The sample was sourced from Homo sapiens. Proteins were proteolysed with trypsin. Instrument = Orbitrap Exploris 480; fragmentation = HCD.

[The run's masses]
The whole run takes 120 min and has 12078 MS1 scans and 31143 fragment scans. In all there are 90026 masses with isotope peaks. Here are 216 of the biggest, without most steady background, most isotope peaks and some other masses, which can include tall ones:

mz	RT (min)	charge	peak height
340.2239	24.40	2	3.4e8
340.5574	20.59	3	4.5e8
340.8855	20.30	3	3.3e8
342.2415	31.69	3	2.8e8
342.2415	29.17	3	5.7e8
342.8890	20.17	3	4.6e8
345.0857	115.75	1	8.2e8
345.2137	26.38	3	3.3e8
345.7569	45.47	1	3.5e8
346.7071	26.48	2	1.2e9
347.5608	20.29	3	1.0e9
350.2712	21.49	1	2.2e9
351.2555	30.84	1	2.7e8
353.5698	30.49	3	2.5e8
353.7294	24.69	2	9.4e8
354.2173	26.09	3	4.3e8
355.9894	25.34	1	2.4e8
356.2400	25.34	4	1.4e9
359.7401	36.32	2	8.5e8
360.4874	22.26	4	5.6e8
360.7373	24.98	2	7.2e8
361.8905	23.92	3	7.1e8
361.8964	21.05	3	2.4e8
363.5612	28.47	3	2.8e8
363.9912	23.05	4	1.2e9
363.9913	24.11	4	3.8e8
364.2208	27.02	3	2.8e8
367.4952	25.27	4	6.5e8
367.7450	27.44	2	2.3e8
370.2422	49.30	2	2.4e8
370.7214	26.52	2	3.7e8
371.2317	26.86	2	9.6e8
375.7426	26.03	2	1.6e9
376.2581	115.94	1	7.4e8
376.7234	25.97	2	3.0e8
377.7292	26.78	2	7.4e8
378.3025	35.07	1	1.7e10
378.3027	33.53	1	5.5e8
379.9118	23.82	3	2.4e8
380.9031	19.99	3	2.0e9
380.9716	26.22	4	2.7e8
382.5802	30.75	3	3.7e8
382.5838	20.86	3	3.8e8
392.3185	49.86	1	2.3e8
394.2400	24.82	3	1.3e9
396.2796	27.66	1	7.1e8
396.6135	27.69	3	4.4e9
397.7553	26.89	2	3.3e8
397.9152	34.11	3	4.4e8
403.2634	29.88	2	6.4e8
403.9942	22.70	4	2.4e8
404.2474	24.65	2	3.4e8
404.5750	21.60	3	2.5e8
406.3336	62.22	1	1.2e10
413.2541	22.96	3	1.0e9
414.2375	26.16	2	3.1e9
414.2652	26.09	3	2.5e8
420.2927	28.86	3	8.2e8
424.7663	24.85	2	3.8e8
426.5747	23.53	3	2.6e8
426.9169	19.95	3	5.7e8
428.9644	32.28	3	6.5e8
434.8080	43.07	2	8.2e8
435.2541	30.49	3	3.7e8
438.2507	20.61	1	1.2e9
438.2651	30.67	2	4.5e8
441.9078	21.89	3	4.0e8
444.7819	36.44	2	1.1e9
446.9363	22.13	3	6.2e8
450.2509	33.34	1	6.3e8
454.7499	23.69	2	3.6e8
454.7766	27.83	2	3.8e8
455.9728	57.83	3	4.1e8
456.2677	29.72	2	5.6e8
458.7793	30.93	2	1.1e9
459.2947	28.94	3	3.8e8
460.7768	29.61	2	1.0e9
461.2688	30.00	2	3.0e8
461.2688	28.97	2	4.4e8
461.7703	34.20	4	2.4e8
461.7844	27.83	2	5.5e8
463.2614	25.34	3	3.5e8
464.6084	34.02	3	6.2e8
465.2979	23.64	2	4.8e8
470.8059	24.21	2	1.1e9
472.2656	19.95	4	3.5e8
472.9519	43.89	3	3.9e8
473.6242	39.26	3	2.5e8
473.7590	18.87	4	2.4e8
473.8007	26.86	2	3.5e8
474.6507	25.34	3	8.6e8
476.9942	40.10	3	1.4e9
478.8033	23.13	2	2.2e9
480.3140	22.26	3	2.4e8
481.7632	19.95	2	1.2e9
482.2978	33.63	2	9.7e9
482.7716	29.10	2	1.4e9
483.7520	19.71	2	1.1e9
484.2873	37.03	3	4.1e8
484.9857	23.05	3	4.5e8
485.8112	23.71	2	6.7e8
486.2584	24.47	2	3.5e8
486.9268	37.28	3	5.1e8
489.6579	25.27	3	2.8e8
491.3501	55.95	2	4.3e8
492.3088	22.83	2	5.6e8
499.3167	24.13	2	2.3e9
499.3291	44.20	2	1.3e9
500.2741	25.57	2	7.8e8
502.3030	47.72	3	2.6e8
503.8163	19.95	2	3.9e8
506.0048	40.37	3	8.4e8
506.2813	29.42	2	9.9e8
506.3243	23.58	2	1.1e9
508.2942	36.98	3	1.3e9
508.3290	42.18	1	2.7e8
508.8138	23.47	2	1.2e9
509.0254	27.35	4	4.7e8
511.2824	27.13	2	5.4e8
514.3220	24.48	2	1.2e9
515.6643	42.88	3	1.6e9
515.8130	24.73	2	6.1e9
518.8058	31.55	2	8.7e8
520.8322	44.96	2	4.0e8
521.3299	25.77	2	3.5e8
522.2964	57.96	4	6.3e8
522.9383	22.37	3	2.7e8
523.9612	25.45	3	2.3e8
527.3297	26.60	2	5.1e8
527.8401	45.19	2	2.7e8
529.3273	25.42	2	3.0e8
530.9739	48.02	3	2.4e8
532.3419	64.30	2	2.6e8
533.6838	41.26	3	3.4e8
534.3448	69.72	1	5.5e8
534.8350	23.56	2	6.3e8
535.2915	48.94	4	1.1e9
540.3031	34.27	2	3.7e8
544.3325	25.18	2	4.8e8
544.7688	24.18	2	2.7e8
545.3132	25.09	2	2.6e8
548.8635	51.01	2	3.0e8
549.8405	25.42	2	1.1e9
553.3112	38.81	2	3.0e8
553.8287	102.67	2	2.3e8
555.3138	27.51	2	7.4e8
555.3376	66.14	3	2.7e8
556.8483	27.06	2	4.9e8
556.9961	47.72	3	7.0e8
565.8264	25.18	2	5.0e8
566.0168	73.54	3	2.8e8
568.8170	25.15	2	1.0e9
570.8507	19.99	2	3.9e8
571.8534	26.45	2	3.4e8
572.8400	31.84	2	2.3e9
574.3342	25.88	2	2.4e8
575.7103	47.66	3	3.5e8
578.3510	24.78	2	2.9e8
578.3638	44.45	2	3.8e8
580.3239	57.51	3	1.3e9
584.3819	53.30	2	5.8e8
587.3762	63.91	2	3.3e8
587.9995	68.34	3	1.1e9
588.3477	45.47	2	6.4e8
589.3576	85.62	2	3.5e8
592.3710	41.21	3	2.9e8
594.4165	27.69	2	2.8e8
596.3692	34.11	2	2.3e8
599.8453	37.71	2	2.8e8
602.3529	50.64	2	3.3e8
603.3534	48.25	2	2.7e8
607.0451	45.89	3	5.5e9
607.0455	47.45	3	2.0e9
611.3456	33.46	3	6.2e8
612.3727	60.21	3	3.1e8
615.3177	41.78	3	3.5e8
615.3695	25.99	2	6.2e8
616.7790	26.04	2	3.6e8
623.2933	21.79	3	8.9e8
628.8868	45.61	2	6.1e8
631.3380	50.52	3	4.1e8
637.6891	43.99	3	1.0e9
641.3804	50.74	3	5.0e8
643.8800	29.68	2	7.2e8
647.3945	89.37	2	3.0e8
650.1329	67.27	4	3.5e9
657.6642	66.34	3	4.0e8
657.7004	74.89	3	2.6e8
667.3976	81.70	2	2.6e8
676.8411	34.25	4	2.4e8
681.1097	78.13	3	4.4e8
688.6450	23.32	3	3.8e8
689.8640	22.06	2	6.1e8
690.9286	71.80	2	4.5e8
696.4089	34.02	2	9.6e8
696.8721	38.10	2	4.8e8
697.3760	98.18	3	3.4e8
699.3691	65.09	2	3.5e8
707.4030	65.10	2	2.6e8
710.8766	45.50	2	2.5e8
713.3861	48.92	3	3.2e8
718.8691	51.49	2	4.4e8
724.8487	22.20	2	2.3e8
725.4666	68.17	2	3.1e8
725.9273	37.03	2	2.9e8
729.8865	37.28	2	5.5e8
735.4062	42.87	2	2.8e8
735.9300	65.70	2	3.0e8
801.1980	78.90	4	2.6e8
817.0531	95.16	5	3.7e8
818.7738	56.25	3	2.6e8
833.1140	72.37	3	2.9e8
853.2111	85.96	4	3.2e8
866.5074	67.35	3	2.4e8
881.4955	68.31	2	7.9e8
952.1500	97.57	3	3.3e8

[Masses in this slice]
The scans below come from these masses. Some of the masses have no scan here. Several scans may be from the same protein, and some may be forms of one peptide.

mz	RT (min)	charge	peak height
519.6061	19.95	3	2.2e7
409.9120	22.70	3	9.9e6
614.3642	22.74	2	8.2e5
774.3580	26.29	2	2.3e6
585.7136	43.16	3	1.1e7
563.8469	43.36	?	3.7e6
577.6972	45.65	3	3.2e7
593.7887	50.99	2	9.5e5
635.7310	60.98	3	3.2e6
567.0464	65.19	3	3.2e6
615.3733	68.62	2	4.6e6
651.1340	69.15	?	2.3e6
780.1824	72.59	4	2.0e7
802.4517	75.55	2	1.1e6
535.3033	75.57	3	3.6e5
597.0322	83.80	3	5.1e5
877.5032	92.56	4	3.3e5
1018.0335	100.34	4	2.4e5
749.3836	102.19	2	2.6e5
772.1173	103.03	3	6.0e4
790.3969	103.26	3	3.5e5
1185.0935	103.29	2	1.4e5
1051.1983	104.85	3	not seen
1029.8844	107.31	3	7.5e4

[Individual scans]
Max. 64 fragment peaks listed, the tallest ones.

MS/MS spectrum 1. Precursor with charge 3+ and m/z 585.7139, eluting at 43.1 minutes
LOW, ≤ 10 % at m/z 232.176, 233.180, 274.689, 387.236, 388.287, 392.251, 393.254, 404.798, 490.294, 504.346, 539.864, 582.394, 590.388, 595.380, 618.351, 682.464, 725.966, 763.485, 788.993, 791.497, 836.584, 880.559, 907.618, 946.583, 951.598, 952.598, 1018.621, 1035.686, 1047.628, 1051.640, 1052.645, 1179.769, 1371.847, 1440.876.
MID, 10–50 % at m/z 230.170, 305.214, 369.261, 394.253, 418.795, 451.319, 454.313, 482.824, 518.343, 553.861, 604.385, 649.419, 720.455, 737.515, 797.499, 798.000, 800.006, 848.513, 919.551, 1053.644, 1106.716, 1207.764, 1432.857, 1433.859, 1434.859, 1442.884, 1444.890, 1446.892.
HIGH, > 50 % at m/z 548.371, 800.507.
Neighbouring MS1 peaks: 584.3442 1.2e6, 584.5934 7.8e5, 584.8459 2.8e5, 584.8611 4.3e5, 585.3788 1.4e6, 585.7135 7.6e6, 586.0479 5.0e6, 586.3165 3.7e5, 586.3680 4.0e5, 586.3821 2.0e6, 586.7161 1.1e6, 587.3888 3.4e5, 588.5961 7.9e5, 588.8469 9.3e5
Fragment assignments: y1 = 451.319 | y2 = 548.371 | y2++ = 274.689 | y3 = 649.419 | y4 = 720.455 | y5 = 791.497 | y6 = 848.513 | y7 = 919.551 | y8 = 1018.621 | b1 = 737.515 | b1++ = 369.261 | b2 = 836.584 | b2++ = 418.795 | b3 = 907.618 | b3++ = 454.313 | b4++ = 482.824 | b5 = 1035.686 | b5++ = 518.343 | b6 = 1106.716 | b6++ = 553.861 | b7 = 1207.764 | b7++ = 604.385 | b7-H2O++ = 595.380 | a7 = 1179.769 | cleaved tag = 305.214
Best hit: (+304.21)-K(+304.21)VAGAATPK(+304.21) - high, 99%

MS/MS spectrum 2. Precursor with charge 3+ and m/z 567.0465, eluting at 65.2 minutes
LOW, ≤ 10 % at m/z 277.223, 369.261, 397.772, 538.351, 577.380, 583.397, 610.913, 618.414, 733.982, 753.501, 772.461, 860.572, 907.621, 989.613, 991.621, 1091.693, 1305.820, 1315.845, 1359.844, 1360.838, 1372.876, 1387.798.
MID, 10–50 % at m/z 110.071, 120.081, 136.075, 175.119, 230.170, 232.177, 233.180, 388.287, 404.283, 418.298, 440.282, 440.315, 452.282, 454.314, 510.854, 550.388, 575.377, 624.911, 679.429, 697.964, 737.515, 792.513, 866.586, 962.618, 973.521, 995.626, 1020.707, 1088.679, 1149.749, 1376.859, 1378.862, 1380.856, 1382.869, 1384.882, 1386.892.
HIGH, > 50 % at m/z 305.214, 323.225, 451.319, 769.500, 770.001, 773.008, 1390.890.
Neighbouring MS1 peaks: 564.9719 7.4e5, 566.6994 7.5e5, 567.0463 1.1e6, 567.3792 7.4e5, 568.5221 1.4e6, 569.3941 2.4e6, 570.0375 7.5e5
Fragment assignments: y1 = 451.319 | y2 = 550.388 | y3 = 679.429 | y4 = 792.513 | y6 = 962.618 | b1 = 737.515 | b1++ = 369.261 | b2++ = 397.772 | b3 = 907.621 | b3++ = 454.314 | b4 = 1020.707 | b4++ = 510.854 | b5 = 1149.749 | b5++ = 575.377 | b6++ = 624.911 | cleaved tag = 305.214
Best hit: (+304.21)-K(+304.21)GLIEVK(+304.21) - high, 99%

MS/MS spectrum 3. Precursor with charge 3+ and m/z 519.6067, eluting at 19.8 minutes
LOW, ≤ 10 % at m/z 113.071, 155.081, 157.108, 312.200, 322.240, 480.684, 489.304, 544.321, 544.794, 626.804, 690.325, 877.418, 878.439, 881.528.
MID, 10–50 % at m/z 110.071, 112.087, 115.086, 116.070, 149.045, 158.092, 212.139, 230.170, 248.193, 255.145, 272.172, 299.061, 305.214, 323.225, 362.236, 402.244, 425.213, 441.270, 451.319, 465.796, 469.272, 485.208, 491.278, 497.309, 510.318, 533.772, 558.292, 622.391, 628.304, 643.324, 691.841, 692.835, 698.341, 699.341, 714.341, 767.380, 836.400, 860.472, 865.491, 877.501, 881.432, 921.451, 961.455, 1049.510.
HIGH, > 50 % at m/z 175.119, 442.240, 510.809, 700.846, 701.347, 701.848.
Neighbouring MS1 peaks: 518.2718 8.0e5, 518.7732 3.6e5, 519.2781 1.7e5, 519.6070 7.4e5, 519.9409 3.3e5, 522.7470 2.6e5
Fragment assignments: y1 = 175.119 | y2 = 272.172 | y4 = 442.240 | y6 = 628.304 | y10++ = 533.772 | b1 = 362.236 | b2 = 491.278 | b8++ = 558.292 | b10++ = 643.324 | y1-H2O = 157.108 | y1-NH3 = 158.092 | y2-NH3 = 255.145 | y4-NH3 = 425.213 | y7-NH3 = 767.380 | y9-NH3 = 921.451 | y10-NH3 = 1049.510 | imm(R-NH3) = 112.087 | cleaved tag = 305.214
Best hit: (+304.21)-GEQGPRGEP(+15.99)GPR - medium, 75%; else none of these - very low, 25%

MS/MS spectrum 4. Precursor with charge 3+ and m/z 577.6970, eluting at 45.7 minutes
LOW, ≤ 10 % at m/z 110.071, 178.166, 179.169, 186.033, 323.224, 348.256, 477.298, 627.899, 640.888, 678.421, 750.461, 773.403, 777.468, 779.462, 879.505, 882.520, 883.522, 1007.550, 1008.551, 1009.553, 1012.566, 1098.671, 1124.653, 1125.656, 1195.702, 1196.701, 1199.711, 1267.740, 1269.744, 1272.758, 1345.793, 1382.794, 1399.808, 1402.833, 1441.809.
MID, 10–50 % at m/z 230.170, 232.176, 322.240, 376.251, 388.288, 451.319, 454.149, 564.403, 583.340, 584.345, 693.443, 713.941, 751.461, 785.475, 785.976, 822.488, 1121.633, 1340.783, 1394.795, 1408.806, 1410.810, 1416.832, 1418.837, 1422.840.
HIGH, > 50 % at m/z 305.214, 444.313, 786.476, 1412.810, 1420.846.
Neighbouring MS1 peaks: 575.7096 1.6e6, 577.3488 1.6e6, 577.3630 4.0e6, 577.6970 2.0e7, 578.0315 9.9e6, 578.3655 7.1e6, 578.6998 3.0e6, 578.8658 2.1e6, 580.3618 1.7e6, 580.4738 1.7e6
Fragment assignments: y1 = 451.319 | y2 = 564.403 | y3 = 693.443 | y5++ = 627.899 | y6++ = 678.421 | b1 = 376.251 | b2 = 477.298 | b5++ = 584.345 | b6++ = 640.888 | a1 = 348.256 | cleaved tag = 305.214
Best hit: (+304.21)-ATEK(+304.21)ELK(+304.21) - medium, 80%; else none of these - very low, 20%

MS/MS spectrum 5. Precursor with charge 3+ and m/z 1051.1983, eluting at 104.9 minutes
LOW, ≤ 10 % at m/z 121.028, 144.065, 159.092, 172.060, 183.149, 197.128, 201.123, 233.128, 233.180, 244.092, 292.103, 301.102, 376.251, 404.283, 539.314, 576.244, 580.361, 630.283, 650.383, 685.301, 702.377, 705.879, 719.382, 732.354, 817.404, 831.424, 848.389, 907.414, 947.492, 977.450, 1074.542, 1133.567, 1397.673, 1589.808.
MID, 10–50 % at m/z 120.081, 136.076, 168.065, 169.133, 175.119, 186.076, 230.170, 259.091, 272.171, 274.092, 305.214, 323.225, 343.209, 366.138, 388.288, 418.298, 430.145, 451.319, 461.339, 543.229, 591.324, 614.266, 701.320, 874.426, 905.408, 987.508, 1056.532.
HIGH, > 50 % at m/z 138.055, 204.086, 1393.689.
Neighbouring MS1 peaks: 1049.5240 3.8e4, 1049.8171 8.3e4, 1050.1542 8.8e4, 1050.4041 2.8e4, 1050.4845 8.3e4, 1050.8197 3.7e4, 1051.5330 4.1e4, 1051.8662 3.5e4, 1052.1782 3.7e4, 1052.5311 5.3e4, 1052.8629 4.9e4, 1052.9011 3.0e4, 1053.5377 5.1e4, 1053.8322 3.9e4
Fragment assignments: y1 = 175.119 | y5 = 591.324 | y6 = 719.382 | y8 = 947.492 | y9 = 1133.567 | y11 = 1393.689 | y13 = 1589.808 | b1 = 376.251 | b2 = 539.314 | b3 = 702.377 | b4 = 817.404 | b5 = 874.426 | b6 = 987.508 | b7 = 1074.542 | b7-H2O = 1056.532 | int. PYWE = 576.244 | imm(F) = 120.081 | imm(Y) = 136.076 | imm(W) = 159.092 | cleaved tag = 305.214
Best hit: (+304.21)-AYYN(+0.98)GISLFNNPVPYWEVQPATFR - high, 99%

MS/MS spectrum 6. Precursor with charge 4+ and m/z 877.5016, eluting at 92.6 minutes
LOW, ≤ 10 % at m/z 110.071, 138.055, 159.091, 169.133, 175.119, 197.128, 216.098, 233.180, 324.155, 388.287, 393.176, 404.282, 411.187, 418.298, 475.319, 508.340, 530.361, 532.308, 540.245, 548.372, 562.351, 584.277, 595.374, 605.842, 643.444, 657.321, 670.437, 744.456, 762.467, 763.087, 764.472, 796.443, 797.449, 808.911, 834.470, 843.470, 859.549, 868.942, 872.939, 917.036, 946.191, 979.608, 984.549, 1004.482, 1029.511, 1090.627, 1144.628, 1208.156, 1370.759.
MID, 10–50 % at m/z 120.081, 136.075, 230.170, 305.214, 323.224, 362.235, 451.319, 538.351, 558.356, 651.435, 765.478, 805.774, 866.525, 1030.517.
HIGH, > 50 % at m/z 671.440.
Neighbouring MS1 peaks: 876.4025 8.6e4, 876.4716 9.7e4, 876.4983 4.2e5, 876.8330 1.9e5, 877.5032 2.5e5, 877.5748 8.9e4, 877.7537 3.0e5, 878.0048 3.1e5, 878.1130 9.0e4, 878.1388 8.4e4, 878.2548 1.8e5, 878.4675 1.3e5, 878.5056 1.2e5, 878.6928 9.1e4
Fragment assignments: y1 = 451.319 | y2 = 538.351 | y3 = 651.435 | y4 = 765.478 | y5 = 866.525 | y6 = 979.608 | y14++ = 984.549 | y16++ = 1090.627 | y22+++ = 946.191 | b1 = 362.235 | b3 = 558.356 | b4 = 671.440 | b14++ = 917.036 | b18+++ = 763.087 | b19++ = 1208.156 | b19+++ = 805.774 | b20+++ = 843.470 | a3 = 530.361 | a4 = 643.444 | int. PV-CO = 169.133 | int. PV = 197.128 | int. TN = 216.098 | int. PPE = 324.155 | int. PPES = 411.187 | int. PPESFV = 657.321 | imm(H) = 110.071 | imm(F) = 120.081 | cleaved tag = 305.214
Best hit: (+304.21)-GPVLPPESFVVLHRPNQDQILTNLSK(+304.21) - high, 99%

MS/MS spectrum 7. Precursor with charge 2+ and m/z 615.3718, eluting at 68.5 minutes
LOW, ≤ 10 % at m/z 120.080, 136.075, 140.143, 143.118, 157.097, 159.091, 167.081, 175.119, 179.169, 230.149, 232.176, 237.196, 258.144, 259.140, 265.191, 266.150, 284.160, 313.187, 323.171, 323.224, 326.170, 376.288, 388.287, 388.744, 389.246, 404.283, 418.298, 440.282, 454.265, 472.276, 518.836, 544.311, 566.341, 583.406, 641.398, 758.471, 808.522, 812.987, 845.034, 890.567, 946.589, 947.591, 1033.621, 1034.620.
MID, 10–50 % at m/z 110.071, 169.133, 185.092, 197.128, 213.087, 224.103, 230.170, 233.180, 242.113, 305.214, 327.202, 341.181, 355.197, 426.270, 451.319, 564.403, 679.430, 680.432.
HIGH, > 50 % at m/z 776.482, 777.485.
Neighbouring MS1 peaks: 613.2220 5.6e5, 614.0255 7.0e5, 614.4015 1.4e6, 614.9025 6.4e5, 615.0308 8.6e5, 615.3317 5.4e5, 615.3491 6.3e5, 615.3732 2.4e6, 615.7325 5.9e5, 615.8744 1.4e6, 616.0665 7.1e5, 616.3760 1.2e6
Fragment assignments: y1 = 451.319 | y2 = 564.403 | y3 = 679.430 | y4 = 776.482 | y4++ = 388.744 | y6 = 946.589 | y7 = 1033.621 | b2 = 197.128 | b3 = 284.160 | b4 = 341.181 | b5 = 454.265 | y4-H2O = 758.471 | b3-H2O = 266.150 | b4-H2O = 323.171 | a2 = 169.133 | a4 = 313.187 | a5 = 426.270 | int. PSG-H2O = 224.103 | int. PSG = 242.113 | int. SGL = 258.144 | int. LPD = 326.170 | int. PSGL = 355.197 | cleaved tag = 305.214
Best hit: VPSGLPDLK(+304.21) - high, 99%

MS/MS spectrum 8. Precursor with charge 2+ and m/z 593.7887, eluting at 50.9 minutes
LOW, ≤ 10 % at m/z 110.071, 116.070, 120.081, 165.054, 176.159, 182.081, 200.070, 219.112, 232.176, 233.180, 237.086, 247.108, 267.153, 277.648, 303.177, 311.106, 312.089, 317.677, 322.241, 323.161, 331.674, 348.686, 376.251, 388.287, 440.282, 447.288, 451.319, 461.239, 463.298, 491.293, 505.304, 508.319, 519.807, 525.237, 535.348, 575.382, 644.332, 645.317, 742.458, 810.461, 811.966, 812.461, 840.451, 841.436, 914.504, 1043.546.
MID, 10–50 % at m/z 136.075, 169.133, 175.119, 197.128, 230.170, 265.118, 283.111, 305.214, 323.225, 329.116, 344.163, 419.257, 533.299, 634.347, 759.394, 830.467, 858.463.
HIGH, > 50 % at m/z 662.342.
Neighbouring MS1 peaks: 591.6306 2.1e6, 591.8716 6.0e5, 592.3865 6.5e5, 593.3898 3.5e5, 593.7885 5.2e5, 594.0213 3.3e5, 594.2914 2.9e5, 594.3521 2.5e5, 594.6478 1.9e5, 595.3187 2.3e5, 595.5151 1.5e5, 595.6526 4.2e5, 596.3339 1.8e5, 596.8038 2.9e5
Fragment assignments: y1 = 182.081 | y2 = 329.116 | y4 = 525.237 | b1 = 419.257 | b2 = 533.299 | b3 = 662.342 | b4 = 759.394 | b5 = 858.463 | y2-CH4SO = 265.118 | y2-H2O = 311.106 | y4-CH4SO = 461.239 | b3-H2O = 644.332 | b3-NH3 = 645.317 | b5-H2O = 840.451 | b5-NH3 = 841.436 | a2 = 505.304 | a3 = 634.347 | a5 = 830.467 | int. PV-CO = 169.133 | int. PV = 197.128 | int. VM(+15.99) = 247.108 | int. PVM(+15.99) = 344.163 | imm(Y) = 136.075 | cleaved tag = 305.214
Best hit: (+304.21)-NNEPVM(+15.99)Y - high, 99%

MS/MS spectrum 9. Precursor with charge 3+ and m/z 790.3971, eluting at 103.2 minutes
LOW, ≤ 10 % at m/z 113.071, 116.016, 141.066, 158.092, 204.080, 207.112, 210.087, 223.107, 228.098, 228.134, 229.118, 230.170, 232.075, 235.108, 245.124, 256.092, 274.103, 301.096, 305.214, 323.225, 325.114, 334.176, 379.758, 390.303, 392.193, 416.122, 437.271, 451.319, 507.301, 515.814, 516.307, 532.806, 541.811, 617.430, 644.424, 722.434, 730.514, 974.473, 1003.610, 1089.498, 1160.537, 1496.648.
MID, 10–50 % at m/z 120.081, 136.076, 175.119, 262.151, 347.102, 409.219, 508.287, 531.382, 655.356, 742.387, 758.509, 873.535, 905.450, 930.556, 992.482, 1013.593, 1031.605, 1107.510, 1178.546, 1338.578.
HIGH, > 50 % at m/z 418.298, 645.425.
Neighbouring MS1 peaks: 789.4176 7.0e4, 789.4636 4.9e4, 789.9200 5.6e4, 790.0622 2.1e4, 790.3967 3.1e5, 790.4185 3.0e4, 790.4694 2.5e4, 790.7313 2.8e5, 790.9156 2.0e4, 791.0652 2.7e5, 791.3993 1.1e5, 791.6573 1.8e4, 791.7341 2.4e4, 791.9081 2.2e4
Fragment assignments: y1 = 175.119 | y2 = 262.151 | y3 = 409.219 | y4 = 508.287 | y5 = 655.356 | y6 = 742.387 | y7 = 905.450 | y8 = 992.482 | y9 = 1107.510 | y10 = 1178.546 | y11 = 1338.578 | y13 = 1496.648 | b1 = 418.298 | b2 = 531.382 | b3 = 645.425 | b4 = 758.509 | b5 = 873.535 | b6 = 930.556 | b7 = 1031.605 | y1-NH3 = 158.092 | y2-NH3 = 245.124 | y3-NH3 = 392.193 | y8-H2O = 974.473 | y9-H2O = 1089.498 | y10-H2O = 1160.537 | b7-H2O = 1013.593 | a1 = 390.303 | a3 = 617.430 | a4 = 730.514 | a7 = 1003.610 | int. C(+57.02)A-CO = 204.080 | int. SF-CO = 207.112 | int. LN = 228.134 | int. LD = 229.118 | int. C(+57.02)A = 232.075 | int. SF = 235.108 | int. DGT-H2O = 256.092 | int. DGT = 274.103 | int. SFV = 334.176 | int. C(+57.02)AD = 347.102 | imm(F) = 120.081 | imm(Y) = 136.076 | cleaved tag = 305.214
Best hit: (+304.21)-LLNLDGTC(+57.02)ADSYSFVFSR - high, 99%

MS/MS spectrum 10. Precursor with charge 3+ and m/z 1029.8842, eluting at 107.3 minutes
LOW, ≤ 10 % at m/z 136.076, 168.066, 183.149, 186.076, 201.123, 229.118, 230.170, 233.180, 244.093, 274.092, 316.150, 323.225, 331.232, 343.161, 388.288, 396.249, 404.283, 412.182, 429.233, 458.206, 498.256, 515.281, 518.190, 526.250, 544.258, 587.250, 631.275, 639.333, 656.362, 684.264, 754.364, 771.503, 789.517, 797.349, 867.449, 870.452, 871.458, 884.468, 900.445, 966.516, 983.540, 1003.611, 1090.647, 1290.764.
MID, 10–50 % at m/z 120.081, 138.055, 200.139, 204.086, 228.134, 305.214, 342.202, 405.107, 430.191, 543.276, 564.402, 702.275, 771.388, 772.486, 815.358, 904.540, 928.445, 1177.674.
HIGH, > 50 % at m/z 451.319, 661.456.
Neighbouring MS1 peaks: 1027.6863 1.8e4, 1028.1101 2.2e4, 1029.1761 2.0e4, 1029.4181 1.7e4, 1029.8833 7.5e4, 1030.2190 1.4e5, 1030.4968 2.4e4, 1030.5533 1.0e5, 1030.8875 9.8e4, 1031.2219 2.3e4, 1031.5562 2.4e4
Fragment assignments: y1 = 451.319 | y2 = 564.402 | y3 = 661.456 | y3++ = 331.232 | y4 = 789.517 | y5 = 904.540 | y6 = 1003.611 | y7 = 1090.647 | y8 = 1177.674 | y9 = 1290.764 | b2 = 228.134 | b4 = 430.191 | b5 = 543.276 | b6 = 656.362 | b7 = 771.388 | b8 = 884.468 | b9 = 983.540 | y4-H2O = 771.503 | y4-NH3 = 772.486 | b4-H2O = 412.182 | b5-NH3 = 526.250 | b6-NH3 = 639.333 | b7-NH3 = 754.364 | b8-NH3 = 867.449 | b9-NH3 = 966.516 | a2 = 200.139 | a5 = 515.281 | int. LS = 201.123 | int. DL = 229.118 | int. DQ = 244.093 | int. LSD = 316.150 | int. DLI = 342.202 | int. VDQ = 343.161 | int. C(+57.02)ED = 405.107 | int. LSDL = 429.233 | int. PSLC(+57.02) = 458.206 | int. LC(+57.02)ED = 518.190 | int. PSLC(+57.02)E = 587.250 | int. PSLC(+57.02)ED = 702.275 | cleaved tag = 305.214
Best hit: NLSDLIDLVPSLC(+57.02)EDLLSSVDQPLK(+304.21) - high, 99%

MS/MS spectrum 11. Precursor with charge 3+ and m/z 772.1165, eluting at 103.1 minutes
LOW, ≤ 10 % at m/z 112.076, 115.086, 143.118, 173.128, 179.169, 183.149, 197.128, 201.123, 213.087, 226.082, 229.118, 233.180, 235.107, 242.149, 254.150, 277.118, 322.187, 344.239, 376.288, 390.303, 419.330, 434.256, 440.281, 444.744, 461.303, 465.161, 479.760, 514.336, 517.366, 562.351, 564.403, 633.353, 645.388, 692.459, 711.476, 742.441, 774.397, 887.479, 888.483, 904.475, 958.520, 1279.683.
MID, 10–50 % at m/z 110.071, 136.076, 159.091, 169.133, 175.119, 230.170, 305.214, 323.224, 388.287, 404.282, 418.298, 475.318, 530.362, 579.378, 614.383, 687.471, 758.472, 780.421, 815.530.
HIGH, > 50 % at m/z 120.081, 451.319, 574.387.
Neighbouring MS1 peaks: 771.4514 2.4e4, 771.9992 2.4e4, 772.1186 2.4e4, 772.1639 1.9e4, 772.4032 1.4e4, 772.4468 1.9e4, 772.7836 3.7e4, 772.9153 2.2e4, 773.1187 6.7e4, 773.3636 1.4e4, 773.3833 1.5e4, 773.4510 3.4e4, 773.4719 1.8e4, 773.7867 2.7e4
Fragment assignments: y1 = 451.319 | y2 = 614.383 | y4 = 742.441 | b1 = 434.256 | b5 = 774.397 | b6 = 887.479 | b7 = 958.520 | imm(Y) = 136.076 | cleaved tag = 305.214 | b6 13C = 888.483
Best hit: (+304.21)-EPGEGLAVTVSLIGAYK(+304.21) selected as M+2 - fairly high, 90%

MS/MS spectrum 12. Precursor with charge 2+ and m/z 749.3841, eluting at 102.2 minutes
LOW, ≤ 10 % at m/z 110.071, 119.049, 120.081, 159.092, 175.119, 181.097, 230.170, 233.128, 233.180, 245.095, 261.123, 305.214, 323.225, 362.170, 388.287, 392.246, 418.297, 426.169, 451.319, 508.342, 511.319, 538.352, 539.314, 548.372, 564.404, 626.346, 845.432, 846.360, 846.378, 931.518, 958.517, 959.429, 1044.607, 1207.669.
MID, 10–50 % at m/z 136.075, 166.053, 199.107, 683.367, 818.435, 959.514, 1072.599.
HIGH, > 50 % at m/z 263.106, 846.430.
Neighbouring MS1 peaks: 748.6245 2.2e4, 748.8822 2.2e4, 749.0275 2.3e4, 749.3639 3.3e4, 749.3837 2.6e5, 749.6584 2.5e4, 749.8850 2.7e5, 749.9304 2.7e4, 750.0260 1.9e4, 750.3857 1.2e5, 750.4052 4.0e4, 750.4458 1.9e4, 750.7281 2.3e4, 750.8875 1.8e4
Fragment assignments: y1 = 166.053 | y2 = 263.106 | y3 = 426.169 | b1 = 392.246 | b2 = 539.314 | b3 = 626.346 | b4 = 683.367 | b5 = 846.430 | b6 = 959.514 | b7 = 1072.599 | y2-CH4SO = 199.107 | y2-H2O = 245.095 | y3-CH4SO = 362.170 | a2 = 511.319 | a5 = 818.435 | a6 = 931.518 | a7 = 1044.607 | int. YP-CO = 233.128 | int. YP = 261.123 | imm(F) = 120.081 | imm(Y) = 136.075 | cleaved tag = 305.214
Best hit: (+304.21)-SFSGYLLYPM(+15.99) - fairly high, 95%

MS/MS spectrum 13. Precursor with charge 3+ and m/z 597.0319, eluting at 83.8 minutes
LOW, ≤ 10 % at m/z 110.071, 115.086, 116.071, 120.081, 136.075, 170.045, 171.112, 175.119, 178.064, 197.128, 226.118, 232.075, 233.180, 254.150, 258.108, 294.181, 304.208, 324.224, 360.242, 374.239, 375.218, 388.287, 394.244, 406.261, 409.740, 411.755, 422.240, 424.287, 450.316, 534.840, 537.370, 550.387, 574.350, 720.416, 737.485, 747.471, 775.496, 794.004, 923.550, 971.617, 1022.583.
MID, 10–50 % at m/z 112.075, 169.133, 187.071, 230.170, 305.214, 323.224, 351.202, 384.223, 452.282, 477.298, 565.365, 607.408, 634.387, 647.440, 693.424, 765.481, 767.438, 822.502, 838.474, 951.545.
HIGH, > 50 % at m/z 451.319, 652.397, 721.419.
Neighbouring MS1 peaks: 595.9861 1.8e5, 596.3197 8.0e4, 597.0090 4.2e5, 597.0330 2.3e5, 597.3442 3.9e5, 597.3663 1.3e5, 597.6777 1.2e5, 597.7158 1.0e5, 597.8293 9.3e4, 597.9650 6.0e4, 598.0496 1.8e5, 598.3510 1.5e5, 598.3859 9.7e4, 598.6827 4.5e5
Fragment assignments: y1 = 451.319 | y2 = 550.387 | y3 = 647.440 | y3++ = 324.224 | y5 = 775.496 | y7 = 971.617 | y8++ = 534.840 | b1 = 406.261 | b2 = 477.298 | b3 = 574.350 | b4 = 721.419 | a4 = 693.424 | int. GAP = 226.118 | int. PVG = 254.150 | int. PPV = 294.181 | int. PPVG = 351.202 | int. PPVGA = 422.240 | imm(F) = 120.081 | cleaved tag = 305.214
Best hit: (+304.21)-TAPFPPVGAPVK(+304.21) - high, 99%

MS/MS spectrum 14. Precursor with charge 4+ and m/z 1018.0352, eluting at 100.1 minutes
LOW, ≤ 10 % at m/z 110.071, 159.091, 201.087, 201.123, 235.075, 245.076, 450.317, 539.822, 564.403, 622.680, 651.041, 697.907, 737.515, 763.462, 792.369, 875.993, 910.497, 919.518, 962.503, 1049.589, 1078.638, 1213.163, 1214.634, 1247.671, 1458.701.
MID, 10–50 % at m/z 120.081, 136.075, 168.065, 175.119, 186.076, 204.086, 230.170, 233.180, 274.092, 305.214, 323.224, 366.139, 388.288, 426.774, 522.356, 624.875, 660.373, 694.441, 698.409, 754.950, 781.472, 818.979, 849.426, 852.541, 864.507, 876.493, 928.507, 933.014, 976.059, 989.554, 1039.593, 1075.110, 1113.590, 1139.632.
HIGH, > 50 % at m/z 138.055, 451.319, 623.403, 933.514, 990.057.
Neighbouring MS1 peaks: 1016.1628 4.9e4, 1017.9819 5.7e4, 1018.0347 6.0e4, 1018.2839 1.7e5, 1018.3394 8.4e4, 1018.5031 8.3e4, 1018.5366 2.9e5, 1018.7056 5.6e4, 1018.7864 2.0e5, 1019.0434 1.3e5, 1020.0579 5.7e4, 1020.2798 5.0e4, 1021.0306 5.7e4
Fragment assignments: y1 = 451.319 | y2 = 522.356 | y3 = 623.403 | y4 = 694.441 | y5 = 781.472 | y6 = 928.507 | y8 = 1113.590 | y9 = 1214.634 | y11 = 1458.701 | b1 = 737.515 | b2 = 852.541 | b2++ = 426.774 | b4 = 1078.638 | b4++ = 539.822 | b6++ = 624.875 | b7++ = 698.409 | b8++ = 754.950 | b9++ = 818.979 | b10++ = 876.493 | b11++ = 933.514 | b12++ = 990.057 | b13++ = 1039.593 | b14++ = 1075.110 | b15++ = 1139.632 | b16++ = 1213.163 | y5-H2O = 763.462 | y6-CH4SO = 864.507 | y6-H2O = 910.497 | y8-CH4SO = 1049.589 | b17-H2O++ = 1247.671 | int. AE = 201.087 | int. M(+15.99)S = 235.075 | int. DE = 245.076 | imm(F) = 120.081 | cleaved tag = 305.214
Best hit: (+304.21)-K(+304.21)DPEGLFLQDNIVAEFSVDETGQM(+15.99)SATAK(+304.21) - high, 99%

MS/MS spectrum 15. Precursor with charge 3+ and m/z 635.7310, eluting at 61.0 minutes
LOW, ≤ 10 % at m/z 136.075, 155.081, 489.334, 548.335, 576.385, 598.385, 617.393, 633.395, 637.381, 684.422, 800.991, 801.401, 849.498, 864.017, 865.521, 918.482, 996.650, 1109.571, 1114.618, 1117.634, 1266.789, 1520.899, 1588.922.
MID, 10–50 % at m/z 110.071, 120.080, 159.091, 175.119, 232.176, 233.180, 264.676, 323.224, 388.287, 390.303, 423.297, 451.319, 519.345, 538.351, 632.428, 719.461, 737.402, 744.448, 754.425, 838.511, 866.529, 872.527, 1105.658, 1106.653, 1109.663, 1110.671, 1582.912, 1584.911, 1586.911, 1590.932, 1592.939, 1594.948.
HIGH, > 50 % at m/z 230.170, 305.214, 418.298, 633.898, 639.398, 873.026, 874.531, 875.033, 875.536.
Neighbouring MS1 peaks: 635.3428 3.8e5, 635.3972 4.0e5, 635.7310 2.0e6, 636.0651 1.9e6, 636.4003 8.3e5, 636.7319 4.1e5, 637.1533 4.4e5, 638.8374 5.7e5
Fragment assignments: y1 = 451.319 | y2 = 538.351 | y3 = 639.398 | y4 = 754.425 | y6++ = 637.381 | y8++ = 744.448 | b1 = 418.298 | b2 = 519.345 | b3 = 632.428 | b4 = 719.461 | b5++ = 576.385 | b6 = 1266.789 | b6++ = 633.898 | b7++ = 684.422 | y4-NH3 = 737.402 | a1 = 390.303 | cleaved tag = 305.214
Best hit: (+304.21)-LTISK(+304.21)DTSK(+304.21) - high, 99%

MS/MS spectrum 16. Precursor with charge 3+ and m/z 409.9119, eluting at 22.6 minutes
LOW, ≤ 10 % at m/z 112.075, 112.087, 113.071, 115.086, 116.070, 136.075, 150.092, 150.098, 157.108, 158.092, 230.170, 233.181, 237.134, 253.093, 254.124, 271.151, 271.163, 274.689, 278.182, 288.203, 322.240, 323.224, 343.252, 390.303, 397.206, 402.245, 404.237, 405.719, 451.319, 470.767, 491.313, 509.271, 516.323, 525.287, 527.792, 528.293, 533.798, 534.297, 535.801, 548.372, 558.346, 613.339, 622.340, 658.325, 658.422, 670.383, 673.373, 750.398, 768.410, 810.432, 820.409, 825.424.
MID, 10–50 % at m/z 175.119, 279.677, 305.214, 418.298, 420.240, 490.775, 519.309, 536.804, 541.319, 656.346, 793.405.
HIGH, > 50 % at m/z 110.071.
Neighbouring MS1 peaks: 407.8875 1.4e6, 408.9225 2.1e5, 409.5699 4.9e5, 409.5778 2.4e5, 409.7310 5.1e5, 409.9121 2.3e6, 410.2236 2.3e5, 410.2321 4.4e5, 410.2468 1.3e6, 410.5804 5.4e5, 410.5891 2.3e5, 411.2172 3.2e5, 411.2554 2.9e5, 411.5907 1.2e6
Fragment assignments: y1 = 175.119 | y2 = 288.203 | y4 = 558.346 | y4++ = 279.677 | y5 = 673.373 | y6 = 810.432 | y6++ = 405.719 | b1 = 418.298 | b2++ = 278.182 | b3 = 670.383 | b5++ = 470.767 | y1-H2O = 157.108 | y1-NH3 = 158.092 | y4-NH3 = 541.319 | y4-NH3++ = 271.163 | y5-NH3 = 656.346 | y6-NH3 = 793.405 | y6-NH3++ = 397.206 | a1 = 390.303 | prec-NH3+++ = 404.237 | int. HD = 253.093 | int. NR = 271.151 | imm(H) = 110.071 | imm(R-NH3) = 112.087 | cleaved tag = 305.214
Best hit: (+304.21)-IHDNRIR - high, 98%

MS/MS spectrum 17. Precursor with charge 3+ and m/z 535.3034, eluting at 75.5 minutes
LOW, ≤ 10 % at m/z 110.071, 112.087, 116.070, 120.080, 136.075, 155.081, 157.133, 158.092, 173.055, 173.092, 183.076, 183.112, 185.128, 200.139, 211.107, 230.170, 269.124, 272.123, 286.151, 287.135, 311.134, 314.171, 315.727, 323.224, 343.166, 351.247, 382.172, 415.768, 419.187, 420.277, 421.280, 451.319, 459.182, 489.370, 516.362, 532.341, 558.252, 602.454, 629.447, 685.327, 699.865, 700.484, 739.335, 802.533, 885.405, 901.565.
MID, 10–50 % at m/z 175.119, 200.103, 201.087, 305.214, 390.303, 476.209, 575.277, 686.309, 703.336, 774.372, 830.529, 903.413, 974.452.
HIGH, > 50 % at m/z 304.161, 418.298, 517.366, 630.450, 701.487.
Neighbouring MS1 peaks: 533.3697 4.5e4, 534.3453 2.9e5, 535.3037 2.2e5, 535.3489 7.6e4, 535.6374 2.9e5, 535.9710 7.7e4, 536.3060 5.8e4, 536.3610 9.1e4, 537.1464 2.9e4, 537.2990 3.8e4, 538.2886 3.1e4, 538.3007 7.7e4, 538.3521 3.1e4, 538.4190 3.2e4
Fragment assignments: y1 = 175.119 | y2 = 304.161 | y3 = 419.187 | y4 = 476.209 | y5 = 575.277 | y6 = 703.336 | y7 = 774.372 | y8 = 903.413 | y9 = 974.452 | b1 = 418.298 | b2 = 517.366 | b3 = 630.450 | b4 = 701.487 | b5 = 830.529 | b6 = 901.565 | y1-NH3 = 158.092 | y2-H2O = 286.151 | y2-NH3 = 287.135 | y4-NH3 = 459.182 | y5-NH3 = 558.252 | y6-H2O = 685.327 | y6-NH3 = 686.309 | y6-H2O++ = 343.166 | y8-H2O = 885.405 | a1 = 390.303 | a2 = 489.370 | a3 = 602.454 | a5 = 802.533 | int. LA-CO = 157.133 | int. GD = 173.055 | int. AE-CO = 173.092 | int. AE-H2O = 183.076 | int. LA = 185.128 | int. AQ = 200.103 | int. AE = 201.087 | int. AEA = 272.123 | int. LAE = 314.171 | imm(R-NH3) = 112.087 | cleaved tag = 305.214
Best hit: (+304.21)-LVLAEAQVGDER - high, 99%

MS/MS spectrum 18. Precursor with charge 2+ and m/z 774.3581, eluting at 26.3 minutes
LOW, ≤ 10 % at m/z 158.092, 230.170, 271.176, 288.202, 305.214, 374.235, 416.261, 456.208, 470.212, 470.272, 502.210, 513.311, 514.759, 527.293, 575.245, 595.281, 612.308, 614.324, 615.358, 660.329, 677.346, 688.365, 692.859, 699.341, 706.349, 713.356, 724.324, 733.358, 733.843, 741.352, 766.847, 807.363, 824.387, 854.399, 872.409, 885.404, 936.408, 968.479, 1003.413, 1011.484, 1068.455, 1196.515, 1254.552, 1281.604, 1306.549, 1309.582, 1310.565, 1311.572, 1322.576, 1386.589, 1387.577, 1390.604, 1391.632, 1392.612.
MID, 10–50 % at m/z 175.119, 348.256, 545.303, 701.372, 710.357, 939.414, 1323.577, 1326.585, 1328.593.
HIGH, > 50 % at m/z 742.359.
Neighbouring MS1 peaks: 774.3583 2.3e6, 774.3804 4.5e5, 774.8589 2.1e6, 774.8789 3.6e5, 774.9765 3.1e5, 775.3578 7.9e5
Fragment assignments: y1 = 175.119 | y2 = 288.202 | y3 = 416.261 | y4 = 545.303 | y5 = 660.329 | y6 = 807.363 | y7 = 936.408 | b1 = 456.208 | b2 = 612.308 | b3 = 741.352 | b5 = 1003.413 | b5++ = 502.210 | y1-NH3 = 158.092 | y2-NH3 = 271.176 | y4-H2O = 527.293 | y7-CH4SO = 872.409 | b2-NH3 = 595.281 | b3-NH3 = 724.324 | b4-CH4SO = 824.387 | b5-CH4SO = 939.414 | b6-CH4SO = 1068.455 | b7-CH4SO = 1196.515 | a3 = 713.356 | prec-CH4SO++ = 742.359 | cleaved tag = 305.214
Best hit: (+304.21)-C(+47.98)REM(+15.99)DEQIR - fairly high, 90%

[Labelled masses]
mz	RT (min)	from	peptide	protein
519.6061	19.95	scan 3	(+304.21)-GEQGPRGEP(+15.99)GPR (uncertain)	COL8A1, if the peptide is right
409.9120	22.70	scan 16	(+304.21)-IHDNRIR	BGN
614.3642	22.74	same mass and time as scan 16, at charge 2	(+304.21)-IHDNRIR	BGN
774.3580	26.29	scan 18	(+304.21)-C(+47.98)REM(+15.99)DEQIR	TPM3 (or a close relative)
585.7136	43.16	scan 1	(+304.21)-K(+304.21)VAGAATPK(+304.21)	H1-3
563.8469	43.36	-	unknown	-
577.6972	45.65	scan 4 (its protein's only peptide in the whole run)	(+304.21)-ATEK(+304.21)ELK(+304.21) (uncertain)	UACA, if the peptide is right (rests on one peptide)
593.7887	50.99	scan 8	(+304.21)-NNEPVM(+15.99)Y	COL8A1
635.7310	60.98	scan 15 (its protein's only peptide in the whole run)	(+304.21)-LTISK(+304.21)DTSK(+304.21)	IGHV2-70D (or a close relative) (rests on one peptide)
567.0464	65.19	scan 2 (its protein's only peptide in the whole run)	(+304.21)-K(+304.21)GLIEVK(+304.21)	ACAT2 (rests on one peptide)
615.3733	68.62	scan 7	VPSGLPDLK(+304.21)	BGN
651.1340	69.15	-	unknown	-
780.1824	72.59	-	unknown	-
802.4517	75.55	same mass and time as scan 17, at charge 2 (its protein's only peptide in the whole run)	(+304.21)-LVLAEAQVGDER	BCAM (rests on one peptide)
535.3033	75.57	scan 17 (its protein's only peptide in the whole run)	(+304.21)-LVLAEAQVGDER	BCAM (rests on one peptide)
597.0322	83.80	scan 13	(+304.21)-TAPFPPVGAPVK(+304.21)	COL8A1
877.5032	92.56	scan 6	(+304.21)-GPVLPPESFVVLHRPNQDQILTNLSK(+304.21)	PCOLCE
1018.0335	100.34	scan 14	(+304.21)-K(+304.21)DPEGLFLQDNIVAEFSVDETGQM(+15.99)SATAK(+304.21)	RBP4
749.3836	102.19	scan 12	(+304.21)-SFSGYLLYPM(+15.99)	COL8A1
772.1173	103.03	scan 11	(+304.21)-EPGEGLAVTVSLIGAYK(+304.21) selected as M+2	PCOLCE
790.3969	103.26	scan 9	(+304.21)-LLNLDGTC(+57.02)ADSYSFVFSR	RBP4
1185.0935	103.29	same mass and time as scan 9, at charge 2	(+304.21)-LLNLDGTC(+57.02)ADSYSFVFSR	RBP4
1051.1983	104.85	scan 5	(+304.21)-AYYN(+0.98)GISLFNNPVPYWEVQPATFR	BGN
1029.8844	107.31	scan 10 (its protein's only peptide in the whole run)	NLSDLIDLVPSLC(+57.02)EDLLSSVDQPLK(+304.21)	CAPZB (rests on one peptide)

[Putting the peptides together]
- Scans 5, 7 and 16: 3 peptides of Biglycan (BGN, P21810). These scans cover residues 166-172, 292-300 and 330-353 of its 368 residues.
- Scans 6 and 11: 2 peptides of Procollagen C-endopeptidase enhancer 1 (PCOLCE, Q15113). These scans cover residues 349-365 and 409-434 of its 449 residues.
- Scans 8, 12 and 13: 3 peptides of Collagen alpha-1(VIII) chain (COL8A1, P27658). These scans cover residues 623-634, 681-687 and 735-744 of its 744 residues. Scan 3 may belong here too.
- Scans 9 and 14: 2 peptides of Retinol-binding protein 4 (RBP4, P02753). These scans cover residues 48-76 and 140-157 of its 201 residues.